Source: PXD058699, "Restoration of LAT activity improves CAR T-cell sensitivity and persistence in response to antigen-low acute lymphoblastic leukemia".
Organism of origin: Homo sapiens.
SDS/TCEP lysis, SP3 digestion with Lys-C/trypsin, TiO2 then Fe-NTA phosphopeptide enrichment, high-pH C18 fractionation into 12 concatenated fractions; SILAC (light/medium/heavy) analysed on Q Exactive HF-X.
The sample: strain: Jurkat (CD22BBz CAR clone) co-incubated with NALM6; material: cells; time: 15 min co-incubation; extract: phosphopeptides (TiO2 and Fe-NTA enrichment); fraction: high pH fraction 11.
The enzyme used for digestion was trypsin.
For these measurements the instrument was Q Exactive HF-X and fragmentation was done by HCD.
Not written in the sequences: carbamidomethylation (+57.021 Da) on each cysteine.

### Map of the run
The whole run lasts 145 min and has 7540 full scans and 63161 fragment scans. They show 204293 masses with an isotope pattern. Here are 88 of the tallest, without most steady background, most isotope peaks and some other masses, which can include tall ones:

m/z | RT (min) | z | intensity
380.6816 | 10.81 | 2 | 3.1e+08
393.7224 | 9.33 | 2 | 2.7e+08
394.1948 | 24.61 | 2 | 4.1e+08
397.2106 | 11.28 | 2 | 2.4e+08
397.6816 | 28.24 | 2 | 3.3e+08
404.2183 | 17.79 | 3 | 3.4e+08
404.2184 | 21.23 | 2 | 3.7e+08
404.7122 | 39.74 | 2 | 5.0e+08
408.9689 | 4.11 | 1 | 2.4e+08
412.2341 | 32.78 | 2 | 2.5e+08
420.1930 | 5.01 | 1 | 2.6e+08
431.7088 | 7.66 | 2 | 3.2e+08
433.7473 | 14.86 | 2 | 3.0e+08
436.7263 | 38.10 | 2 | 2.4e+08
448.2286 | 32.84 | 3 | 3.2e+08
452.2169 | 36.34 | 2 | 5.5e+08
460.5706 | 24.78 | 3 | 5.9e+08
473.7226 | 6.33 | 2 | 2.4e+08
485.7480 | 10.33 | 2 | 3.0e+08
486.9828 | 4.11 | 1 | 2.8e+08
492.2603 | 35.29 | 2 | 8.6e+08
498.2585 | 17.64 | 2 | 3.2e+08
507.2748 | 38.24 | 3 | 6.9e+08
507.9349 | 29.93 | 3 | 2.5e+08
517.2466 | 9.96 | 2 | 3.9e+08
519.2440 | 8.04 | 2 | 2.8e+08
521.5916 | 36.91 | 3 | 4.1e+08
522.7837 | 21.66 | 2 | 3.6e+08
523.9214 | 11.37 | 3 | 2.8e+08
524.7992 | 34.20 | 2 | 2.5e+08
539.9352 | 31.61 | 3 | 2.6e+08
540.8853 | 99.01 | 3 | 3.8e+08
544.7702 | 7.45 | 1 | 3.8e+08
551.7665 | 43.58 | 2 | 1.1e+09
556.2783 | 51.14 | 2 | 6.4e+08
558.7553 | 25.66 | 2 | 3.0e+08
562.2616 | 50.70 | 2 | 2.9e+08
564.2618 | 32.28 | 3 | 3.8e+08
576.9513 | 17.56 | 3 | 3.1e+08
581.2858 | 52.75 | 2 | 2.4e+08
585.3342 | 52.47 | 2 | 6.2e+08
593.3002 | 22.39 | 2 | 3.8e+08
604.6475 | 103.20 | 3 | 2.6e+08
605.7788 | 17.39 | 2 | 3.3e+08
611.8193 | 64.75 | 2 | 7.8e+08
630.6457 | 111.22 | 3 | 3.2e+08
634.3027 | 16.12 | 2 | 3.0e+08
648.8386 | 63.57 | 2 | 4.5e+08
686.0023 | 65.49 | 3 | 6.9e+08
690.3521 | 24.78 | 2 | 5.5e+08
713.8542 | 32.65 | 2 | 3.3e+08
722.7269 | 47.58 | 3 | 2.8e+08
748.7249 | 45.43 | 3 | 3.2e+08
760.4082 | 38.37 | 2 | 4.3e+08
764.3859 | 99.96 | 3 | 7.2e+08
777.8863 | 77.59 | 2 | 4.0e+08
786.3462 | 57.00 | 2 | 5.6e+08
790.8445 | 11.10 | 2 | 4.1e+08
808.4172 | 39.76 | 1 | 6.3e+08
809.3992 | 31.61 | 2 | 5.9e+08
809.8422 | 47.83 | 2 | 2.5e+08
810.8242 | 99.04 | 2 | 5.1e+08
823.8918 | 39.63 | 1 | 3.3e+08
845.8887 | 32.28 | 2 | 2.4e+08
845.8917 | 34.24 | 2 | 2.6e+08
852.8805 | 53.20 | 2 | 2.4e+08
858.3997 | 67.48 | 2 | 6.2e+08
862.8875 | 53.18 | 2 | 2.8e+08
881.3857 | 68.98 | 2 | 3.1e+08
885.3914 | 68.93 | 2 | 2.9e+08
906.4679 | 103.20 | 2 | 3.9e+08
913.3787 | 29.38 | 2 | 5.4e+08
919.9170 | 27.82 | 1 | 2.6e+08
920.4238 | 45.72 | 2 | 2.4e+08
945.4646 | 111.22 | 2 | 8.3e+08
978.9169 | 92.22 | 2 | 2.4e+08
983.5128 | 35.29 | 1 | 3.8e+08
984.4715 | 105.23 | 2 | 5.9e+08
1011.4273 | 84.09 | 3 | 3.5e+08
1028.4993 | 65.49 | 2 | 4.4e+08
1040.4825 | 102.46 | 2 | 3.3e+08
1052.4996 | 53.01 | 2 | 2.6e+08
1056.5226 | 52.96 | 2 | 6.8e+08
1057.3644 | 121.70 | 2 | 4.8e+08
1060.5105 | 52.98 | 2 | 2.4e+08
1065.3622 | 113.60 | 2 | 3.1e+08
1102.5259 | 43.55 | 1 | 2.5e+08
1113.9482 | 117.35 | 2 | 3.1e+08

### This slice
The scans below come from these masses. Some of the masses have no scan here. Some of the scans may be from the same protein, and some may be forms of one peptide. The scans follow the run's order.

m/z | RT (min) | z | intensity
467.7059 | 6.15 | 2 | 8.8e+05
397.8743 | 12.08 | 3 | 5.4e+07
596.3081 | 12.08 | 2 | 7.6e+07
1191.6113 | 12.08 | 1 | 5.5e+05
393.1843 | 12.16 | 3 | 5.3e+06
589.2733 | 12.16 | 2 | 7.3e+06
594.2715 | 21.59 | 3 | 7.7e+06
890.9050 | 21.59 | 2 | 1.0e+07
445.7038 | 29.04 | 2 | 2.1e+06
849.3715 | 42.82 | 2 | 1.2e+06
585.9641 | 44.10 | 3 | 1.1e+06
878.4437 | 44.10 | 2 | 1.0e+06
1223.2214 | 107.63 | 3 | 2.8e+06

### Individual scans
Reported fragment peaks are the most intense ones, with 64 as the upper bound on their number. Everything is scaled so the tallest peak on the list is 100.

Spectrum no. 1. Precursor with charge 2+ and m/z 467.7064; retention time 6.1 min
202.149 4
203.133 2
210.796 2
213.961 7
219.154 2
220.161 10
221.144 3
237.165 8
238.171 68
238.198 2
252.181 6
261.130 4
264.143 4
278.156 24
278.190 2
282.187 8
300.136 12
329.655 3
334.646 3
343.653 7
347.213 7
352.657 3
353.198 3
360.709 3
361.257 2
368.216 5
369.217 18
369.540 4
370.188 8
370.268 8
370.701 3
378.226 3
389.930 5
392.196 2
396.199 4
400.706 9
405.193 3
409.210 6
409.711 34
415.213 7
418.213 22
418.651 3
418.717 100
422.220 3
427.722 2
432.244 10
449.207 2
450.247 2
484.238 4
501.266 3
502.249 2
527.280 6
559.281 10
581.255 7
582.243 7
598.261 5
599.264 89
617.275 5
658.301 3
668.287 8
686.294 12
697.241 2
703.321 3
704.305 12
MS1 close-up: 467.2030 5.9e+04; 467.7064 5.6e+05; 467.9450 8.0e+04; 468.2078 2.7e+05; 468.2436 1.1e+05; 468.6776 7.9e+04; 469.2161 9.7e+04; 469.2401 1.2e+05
Interpreted peaks: 238.171 y2, 353.198 y3, 278.156 b2, 415.213 b3, 697.241 b5, 220.161 y2-H2O, 221.144 y2-NH3, 422.220 y4-H3PO4, 559.281 y5-H3PO4, 261.130 b2-NH3, 484.238 b4-H3PO4, 599.264 b5-H3PO4, 300.136 b5-H3PO4(2+), 686.294 b6-H3PO4, 343.653 b6-H3PO4(2+), 418.717 precursor-H3PO4(2+)
Peptide candidates: {"R[Label:13C(6)]DHS[Phospho]DSK[Label:2H(4)]": "high, 99%"}

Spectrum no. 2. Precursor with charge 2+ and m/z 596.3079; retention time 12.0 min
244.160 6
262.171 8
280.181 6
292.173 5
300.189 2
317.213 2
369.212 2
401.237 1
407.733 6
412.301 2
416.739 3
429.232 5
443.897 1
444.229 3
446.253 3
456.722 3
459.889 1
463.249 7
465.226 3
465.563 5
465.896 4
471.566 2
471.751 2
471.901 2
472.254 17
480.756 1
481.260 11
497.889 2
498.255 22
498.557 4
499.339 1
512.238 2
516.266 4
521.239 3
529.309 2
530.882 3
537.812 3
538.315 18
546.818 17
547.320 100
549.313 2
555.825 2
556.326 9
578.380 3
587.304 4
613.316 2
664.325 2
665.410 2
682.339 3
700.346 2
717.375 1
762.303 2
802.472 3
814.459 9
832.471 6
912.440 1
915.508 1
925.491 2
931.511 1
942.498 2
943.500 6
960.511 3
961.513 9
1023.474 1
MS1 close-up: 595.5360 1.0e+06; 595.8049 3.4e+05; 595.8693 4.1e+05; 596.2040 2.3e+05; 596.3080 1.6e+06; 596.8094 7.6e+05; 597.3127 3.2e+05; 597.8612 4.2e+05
Interpreted peaks: 280.181 y2, 412.301 y3, 292.173 b2, 429.232 b3, 516.266 b4, 613.316 b5, 912.440 b7, 456.722 b7(2+), 521.239 b8(2+), 262.171 y2-H2O, 578.380 y5-H3PO4, 665.410 y6-H3PO4, 802.472 y7-H3PO4, 931.511 y8-H3PO4, 498.255 b4-H2O, 682.339 b6-H3PO4, 762.303 b6-H2O, 814.459 b7-H3PO4, 407.733 b7-H3PO4(2+), 943.500 b8-H3PO4, 1023.474 b8-H2O, 472.254 b8-H3PO4(2+), 512.238 b8-H2O(2+), 401.237 a3, 547.320 precursor-H3PO4(2+), 587.304 precursor-H2O(2+)
Peptide candidates: {"R[Label:13C(6)]EHSPS[Phospho]K[Label:2H(4)]EK[Label:2H(4)]": "low, 50%", "R[Label:13C(6)]EHS[Phospho]PSK[Label:2H(4)]EK[Label:2H(4)]": "low, 50%"}
Positional isomers that this scan does not fully resolve.

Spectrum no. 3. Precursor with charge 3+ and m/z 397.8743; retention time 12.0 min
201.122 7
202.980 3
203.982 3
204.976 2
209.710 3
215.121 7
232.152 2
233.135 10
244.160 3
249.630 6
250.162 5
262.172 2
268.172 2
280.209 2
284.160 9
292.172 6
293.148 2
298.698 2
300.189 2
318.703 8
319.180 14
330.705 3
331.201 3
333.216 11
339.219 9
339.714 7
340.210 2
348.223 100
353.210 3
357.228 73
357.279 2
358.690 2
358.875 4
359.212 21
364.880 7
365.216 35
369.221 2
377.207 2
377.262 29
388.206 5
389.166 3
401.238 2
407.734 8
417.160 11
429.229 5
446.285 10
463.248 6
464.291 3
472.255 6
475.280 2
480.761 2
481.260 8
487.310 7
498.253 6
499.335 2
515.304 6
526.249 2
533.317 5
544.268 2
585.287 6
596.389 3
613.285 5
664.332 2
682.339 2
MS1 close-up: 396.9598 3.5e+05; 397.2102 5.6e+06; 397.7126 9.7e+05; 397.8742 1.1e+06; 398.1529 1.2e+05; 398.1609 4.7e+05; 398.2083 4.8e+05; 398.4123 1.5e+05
Interpreted peaks: 499.335 y4, 596.389 y5, 298.698 y5(2+), 292.172 b2, 429.229 b3, 215.121 b3(2+), 262.172 y2-H2O, 498.253 b4-H3PO4, 249.630 b4-H3PO4(2+), 682.339 b6-H3PO4, 407.734 b7-H3PO4(2+), 472.255 b8-H3PO4(2+), 401.238 a3, 365.216 precursor-H3PO4(3+)
Peptide candidates: {"R[Label:13C(6)]EHS[Phospho]PSK[Label:2H(4)]EK[Label:2H(4)]": "fairly high, 95%"}

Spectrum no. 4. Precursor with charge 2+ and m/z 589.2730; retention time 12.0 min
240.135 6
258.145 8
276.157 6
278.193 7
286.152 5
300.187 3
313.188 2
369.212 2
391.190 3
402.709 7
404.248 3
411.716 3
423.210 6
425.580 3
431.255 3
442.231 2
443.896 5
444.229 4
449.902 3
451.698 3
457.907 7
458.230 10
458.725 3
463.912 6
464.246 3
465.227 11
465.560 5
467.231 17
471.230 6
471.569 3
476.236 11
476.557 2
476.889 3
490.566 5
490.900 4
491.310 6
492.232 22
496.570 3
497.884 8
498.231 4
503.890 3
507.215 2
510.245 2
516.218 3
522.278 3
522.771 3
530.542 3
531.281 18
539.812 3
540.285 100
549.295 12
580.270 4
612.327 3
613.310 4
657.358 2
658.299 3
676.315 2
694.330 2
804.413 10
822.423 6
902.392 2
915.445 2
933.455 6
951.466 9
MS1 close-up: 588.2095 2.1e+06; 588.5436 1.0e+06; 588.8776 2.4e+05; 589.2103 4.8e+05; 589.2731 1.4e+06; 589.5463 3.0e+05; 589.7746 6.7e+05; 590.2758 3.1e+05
Interpreted peaks: 276.157 y2, 404.248 y3, 286.152 b2, 423.210 b3, 902.392 b7, 451.698 b7(2+), 516.218 b8(2+), 258.145 y2-H2O, 657.358 y6-H3PO4, 492.232 b4-H3PO4, 676.315 b6-H3PO4, 804.413 b7-H3PO4, 402.709 b7-H3PO4(2+), 933.455 b8-H3PO4, 467.231 b8-H3PO4(2+), 507.215 b8-H2O(2+), 540.285 precursor-H3PO4(2+), 580.270 precursor-H2O(2+), 313.188 internal-PSK, 442.231 internal-PSKE
Peptide candidates: {"REHS[Phospho]PSKEK": "low, 60%", "REHSPS[Phospho]KEK": "low, 40%"}
Positional isomers that this scan does not fully resolve.

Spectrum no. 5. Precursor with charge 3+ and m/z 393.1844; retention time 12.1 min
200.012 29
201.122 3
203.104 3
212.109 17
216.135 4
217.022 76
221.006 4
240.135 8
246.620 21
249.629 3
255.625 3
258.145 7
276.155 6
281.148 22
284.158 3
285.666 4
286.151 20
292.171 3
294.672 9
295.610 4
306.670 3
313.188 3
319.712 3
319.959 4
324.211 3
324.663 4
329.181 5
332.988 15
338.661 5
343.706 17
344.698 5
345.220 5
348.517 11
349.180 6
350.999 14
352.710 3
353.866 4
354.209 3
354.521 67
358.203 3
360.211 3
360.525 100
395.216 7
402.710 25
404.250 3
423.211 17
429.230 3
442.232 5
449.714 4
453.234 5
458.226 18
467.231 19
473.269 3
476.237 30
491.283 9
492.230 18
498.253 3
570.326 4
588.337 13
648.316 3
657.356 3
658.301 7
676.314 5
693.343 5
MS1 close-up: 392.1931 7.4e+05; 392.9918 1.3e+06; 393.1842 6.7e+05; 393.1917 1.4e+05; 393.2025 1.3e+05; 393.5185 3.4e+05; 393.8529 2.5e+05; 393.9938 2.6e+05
Interpreted peaks: 276.155 y2, 404.250 y3, 491.283 y4, 588.337 y5, 294.672 y5(2+), 286.151 b2, 423.211 b3, 212.109 b3(2+), 295.610 b4(2+), 258.145 y2-H2O, 473.269 y4-H2O, 570.326 y5-H2O, 285.666 y5-H2O(2+), 657.356 y6-H3PO4, 329.181 y6-H3PO4(2+), 203.104 b3-H2O(2+), 492.230 b4-H3PO4, 246.620 b4-H3PO4(2+), 676.314 b6-H3PO4, 338.661 b6-H3PO4(2+), 402.710 b7-H3PO4(2+), 467.231 b8-H3PO4(2+), 395.216 a3, 360.525 precursor-H3PO4(3+), 216.135 internal-SK, 313.188 internal-PSK, 442.232 internal-PSKE
Peptide candidates: {"REHS[Phospho]PSKEK": "high, 99%"}

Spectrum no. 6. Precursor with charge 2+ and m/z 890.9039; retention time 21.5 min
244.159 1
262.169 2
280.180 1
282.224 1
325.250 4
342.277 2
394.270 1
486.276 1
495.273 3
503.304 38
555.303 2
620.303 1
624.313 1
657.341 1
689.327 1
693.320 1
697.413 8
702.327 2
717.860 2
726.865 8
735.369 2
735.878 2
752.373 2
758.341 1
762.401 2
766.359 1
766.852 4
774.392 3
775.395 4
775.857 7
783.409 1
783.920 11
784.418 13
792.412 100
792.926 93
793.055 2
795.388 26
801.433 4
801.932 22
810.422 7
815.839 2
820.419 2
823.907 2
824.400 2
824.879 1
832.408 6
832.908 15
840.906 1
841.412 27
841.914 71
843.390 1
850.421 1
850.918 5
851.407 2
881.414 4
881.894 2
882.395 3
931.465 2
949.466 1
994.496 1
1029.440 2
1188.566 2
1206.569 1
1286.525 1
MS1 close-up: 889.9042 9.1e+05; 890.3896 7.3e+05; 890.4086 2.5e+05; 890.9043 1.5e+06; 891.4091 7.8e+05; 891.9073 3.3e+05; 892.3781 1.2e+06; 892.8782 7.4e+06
Interpreted peaks: 280.180 y2, 495.273 y4, 624.313 y5, 752.373 y6, 881.414 y7, 994.496 y8, 325.250 b2, 620.303 b4, 1029.440 b7, 1286.525 b9, 815.839 b12(2+), 262.169 y2-H2O, 394.270 b3-H3PO4, 689.327 b5-H3PO4, 931.465 b7-H3PO4, 1188.566 b9-H3PO4, 702.327 b11-H3PO4(2+), 766.852 b12-H3PO4(2+), 841.914 precursor-H3PO4(2+), 881.894 precursor-H2O(2+), 882.395 precursor-NH3(2+)
Peptide candidates: {"R[Label:13C(6)]R[Label:13C(6)]S[Phospho]QS[Phospho]IEQESQEK[Label:2H(4)]": "high, 99%"}

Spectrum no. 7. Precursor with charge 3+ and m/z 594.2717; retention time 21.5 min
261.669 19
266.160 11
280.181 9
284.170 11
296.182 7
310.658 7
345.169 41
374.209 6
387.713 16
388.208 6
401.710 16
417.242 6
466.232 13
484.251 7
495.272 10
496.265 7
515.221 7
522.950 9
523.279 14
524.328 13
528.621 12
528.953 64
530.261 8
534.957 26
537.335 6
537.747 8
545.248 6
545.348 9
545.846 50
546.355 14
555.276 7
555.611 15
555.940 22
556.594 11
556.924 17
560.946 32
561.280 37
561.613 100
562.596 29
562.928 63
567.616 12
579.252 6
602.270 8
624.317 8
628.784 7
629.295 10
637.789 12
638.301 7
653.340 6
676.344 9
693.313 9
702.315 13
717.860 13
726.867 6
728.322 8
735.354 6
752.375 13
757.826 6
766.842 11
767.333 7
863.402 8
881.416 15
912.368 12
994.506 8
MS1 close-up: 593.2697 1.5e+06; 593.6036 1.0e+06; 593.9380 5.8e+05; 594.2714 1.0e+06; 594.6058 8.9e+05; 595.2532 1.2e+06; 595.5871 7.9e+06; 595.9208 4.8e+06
The same neutral mass as scan 6, in a different charge state and at about the same time. Shared peaks include that scan's y2, y4, y5, y6, y7 and y8.
Interpreted peaks: 280.181 y2, 495.272 y4, 624.317 y5, 752.375 y6, 881.416 y7, 994.506 y8, 310.658 b4(2+), 515.221 b7(2+), 579.252 b8(2+), 735.354 y6-NH3, 863.402 y7-H2O, 261.669 b4-H3PO4(2+), 345.169 b5-H3PO4(2+), 401.710 b6-H3PO4(2+), 466.232 b7-H3PO4(2+), 530.261 b8-H3PO4(2+), 638.301 b10-H3PO4(2+), 561.613 precursor-H3PO4(3+)
Peptide candidates: {"R[Label:13C(6)]R[Label:13C(6)]S[Phospho]QS[Phospho]IEQESQEK[Label:2H(4)]": "high, 99%"}

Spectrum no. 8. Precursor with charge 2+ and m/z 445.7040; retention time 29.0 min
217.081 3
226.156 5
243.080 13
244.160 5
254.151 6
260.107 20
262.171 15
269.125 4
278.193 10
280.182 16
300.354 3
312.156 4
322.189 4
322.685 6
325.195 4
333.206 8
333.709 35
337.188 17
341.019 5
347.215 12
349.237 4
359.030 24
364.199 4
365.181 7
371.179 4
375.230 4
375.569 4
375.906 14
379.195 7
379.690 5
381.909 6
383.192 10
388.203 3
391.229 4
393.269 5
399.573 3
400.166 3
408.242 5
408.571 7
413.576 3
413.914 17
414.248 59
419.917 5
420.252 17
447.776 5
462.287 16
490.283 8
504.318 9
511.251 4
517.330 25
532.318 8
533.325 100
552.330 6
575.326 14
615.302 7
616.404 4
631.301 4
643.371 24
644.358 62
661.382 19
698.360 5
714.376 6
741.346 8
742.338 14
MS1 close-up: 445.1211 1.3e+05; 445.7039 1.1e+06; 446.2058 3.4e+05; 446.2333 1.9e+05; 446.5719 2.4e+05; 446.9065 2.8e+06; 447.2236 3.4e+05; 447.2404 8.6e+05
Interpreted peaks: 280.182 y2, 393.269 y3, 631.301 y5, 260.107 b2, 262.171 y2-H2O, 462.287 y4-H3PO4, 533.325 y5-H3PO4, 661.382 y6-H3PO4, 741.346 y6-H2O, 742.338 y6-NH3, 371.179 y6-H2O(2+), 243.080 b2-NH3, 400.166 b4-H3PO4
Peptide candidates: {"MQAS[Phospho]IEK[Label:2H(4)]": "high, 99%"}

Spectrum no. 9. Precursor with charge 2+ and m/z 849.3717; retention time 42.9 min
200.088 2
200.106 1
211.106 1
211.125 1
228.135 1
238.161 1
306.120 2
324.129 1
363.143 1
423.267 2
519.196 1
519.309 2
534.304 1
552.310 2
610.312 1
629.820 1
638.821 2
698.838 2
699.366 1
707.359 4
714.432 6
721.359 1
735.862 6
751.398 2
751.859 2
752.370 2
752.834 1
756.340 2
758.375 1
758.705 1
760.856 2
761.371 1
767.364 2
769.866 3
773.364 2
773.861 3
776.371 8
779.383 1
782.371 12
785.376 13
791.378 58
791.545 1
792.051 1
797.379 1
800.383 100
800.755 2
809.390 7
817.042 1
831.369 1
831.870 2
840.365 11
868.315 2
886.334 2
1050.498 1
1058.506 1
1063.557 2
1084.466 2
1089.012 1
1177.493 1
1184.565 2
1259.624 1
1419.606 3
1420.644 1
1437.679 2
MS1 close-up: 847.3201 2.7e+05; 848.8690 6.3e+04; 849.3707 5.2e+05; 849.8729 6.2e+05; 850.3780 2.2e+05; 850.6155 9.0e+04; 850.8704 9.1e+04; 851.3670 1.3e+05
Interpreted peaks: 423.267 y3, 552.310 y4, 714.432 y5, 1063.557 y8, 756.340 y12(2+), 324.129 b3, 534.304 y4-H2O, 610.312 y10-H3PO4(2+), 638.821 y11-H3PO4(2+), 735.862 y13-H3PO4(2+), 306.120 b3-H2O, 363.143 b4-H2O, 886.334 b9-H3PO4, 1177.493 b11-H3PO4, 800.383 precursor-H3PO4(2+), 840.365 precursor-H2O(2+)
Peptide candidates: {"EGHGS[Phospho]SSFDR[Label:13C(6)]ELER[Label:13C(6)]": "low, 50%", "EGHGSS[Phospho]SFDR[Label:13C(6)]ELER[Label:13C(6)]": "low, 40%"}
Positional isomers that this scan does not fully resolve.

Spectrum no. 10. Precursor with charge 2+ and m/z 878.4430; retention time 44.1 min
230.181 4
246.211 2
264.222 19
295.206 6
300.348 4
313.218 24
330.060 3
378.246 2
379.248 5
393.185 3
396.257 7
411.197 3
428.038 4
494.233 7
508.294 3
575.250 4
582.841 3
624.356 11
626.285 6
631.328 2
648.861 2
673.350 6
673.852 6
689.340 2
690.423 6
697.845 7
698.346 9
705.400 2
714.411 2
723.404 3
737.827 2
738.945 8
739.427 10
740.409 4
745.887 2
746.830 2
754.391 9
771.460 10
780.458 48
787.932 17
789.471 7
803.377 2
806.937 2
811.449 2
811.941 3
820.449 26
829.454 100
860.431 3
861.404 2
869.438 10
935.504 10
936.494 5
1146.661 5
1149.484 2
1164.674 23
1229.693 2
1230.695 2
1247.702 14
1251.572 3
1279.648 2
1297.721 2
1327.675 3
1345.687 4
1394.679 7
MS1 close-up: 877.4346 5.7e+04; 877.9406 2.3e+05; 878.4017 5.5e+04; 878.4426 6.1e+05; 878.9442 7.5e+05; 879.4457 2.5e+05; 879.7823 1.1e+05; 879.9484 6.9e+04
Interpreted peaks: 264.222 y2, 379.248 y3, 508.294 y4, 935.504 y9, 1164.674 y11, 582.841 y11(2+), 1345.687 y12, 673.350 y12(2+), 787.932 y14(2+), 411.197 b3, 746.830 b13(2+), 803.377 b14(2+), 246.211 y2-H2O, 1146.661 y11-H2O, 1247.702 y12-H3PO4, 1327.675 y12-H2O, 624.356 y12-H3PO4(2+), 690.423 y13-H3PO4(2+), 738.945 y14-H3PO4(2+), 313.218 b3-H3PO4, 393.185 b3-H2O, 494.233 b4-H3PO4, 723.404 b6-H3PO4, 1279.648 b12-H3PO4, 1394.679 b13-H3PO4, 697.845 b13-H3PO4(2+), 737.827 b13-H2O(2+), 754.391 b14-H3PO4(2+), 829.454 precursor-H3PO4(2+), 869.438 precursor-H2O(2+), 230.181 internal-PK[Label:2H(4)], 673.852 y12(2+) 13C, 698.346 b13-H3PO4(2+) 13C
Peptide candidates: {"T[Phospho]PK[Label:2H(4)]T[Phospho]PK[Label:2H(4)]GPSSVEDIK[Label:2H(4)]": "high, 99%"}

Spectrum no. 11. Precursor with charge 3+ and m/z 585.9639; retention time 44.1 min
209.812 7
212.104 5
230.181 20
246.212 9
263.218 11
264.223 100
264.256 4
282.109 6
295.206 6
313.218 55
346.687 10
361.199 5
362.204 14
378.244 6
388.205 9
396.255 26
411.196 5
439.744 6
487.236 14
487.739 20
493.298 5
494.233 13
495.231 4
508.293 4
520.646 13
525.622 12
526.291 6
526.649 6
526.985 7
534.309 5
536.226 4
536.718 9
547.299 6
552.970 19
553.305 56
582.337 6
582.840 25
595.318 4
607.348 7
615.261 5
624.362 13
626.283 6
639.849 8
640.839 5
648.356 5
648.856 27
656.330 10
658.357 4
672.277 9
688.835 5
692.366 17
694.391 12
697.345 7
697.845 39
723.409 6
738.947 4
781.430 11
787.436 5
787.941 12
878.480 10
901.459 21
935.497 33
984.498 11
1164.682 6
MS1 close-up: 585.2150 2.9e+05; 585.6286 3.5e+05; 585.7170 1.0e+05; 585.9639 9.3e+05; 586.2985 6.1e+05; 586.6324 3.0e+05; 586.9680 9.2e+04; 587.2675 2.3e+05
Same neutral mass as scan 10, at another charge and at about the same time. The peaks in common include that scan's b3, y2, y4, y9, y11, y11(2+) and y14(2+).
Interpreted peaks: 264.223 y2, 508.293 y4, 607.348 y5, 694.391 y6, 781.430 y7, 878.480 y8, 439.744 y8(2+), 935.497 y9, 534.309 y10(2+), 1164.682 y11, 582.840 y11(2+), 787.941 y14(2+), 525.622 y14(3+), 411.196 b3, 246.212 y2-H2O, 624.362 y12-H3PO4(2+), 738.947 y14-H3PO4(2+), 313.218 b3-H3PO4, 494.233 b4-H3PO4, 723.409 b6-H3PO4, 362.204 b6-H3PO4(2+), 697.845 b13-H3PO4(2+), 553.305 precursor-H3PO4(3+), 230.181 internal-PK[Label:2H(4)], 615.261 internal-PSSVED
Peptide candidates: {"T[Phospho]PK[Label:2H(4)]T[Phospho]PK[Label:2H(4)]GPSSVEDIK[Label:2H(4)]": "high, 99%"}

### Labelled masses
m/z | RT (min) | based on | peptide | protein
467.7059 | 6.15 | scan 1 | R[Label:13C(6)]DHS[Phospho]DSK[Label:2H(4)] | PRPF38B
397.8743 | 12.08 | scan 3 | R[Label:13C(6)]EHS[Phospho]PSK[Label:2H(4)]EK[Label:2H(4)] | PRPF38B
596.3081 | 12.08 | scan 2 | R[Label:13C(6)]EHSPS[Phospho]K[Label:2H(4)]EK[Label:2H(4)] (site uncertain) | PRPF38B
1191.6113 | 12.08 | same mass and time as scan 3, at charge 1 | R[Label:13C(6)]EHS[Phospho]PSK[Label:2H(4)]EK[Label:2H(4)] | PRPF38B
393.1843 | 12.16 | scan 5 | REHS[Phospho]PSKEK | PRPF38B
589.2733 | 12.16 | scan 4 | REHS[Phospho]PSKEK (site uncertain) | PRPF38B
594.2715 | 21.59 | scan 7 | R[Label:13C(6)]R[Label:13C(6)]S[Phospho]QS[Phospho]IEQESQEK[Label:2H(4)] | PRPF38B
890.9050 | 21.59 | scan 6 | R[Label:13C(6)]R[Label:13C(6)]S[Phospho]QS[Phospho]IEQESQEK[Label:2H(4)] | PRPF38B
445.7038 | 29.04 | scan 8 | MQAS[Phospho]IEK[Label:2H(4)] | NPM1
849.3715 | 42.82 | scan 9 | EGHGS[Phospho]SSFDR[Label:13C(6)]ELER[Label:13C(6)] (site uncertain) | PRPF38B
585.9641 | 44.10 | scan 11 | T[Phospho]PK[Label:2H(4)]T[Phospho]PK[Label:2H(4)]GPSSVEDIK[Label:2H(4)] | NPM1
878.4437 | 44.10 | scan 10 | T[Phospho]PK[Label:2H(4)]T[Phospho]PK[Label:2H(4)]GPSSVEDIK[Label:2H(4)] | NPM1
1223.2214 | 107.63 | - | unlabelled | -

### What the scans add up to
- Scans 1, 2, 3, 4, 5, 6, 7 and 9: 4 peptides of Pre-mRNA-splicing factor 38B (PRPF38B, Q5VTL8). These scans cover residues 284-297, 488-496, 510-516 and 525-537 of its 546 residues.
- Scans 8, 10 and 11: 2 peptides of Nucleophosmin (NPM1, P06748). These scans cover residues 234-248 and 251-257 of its 294 residues.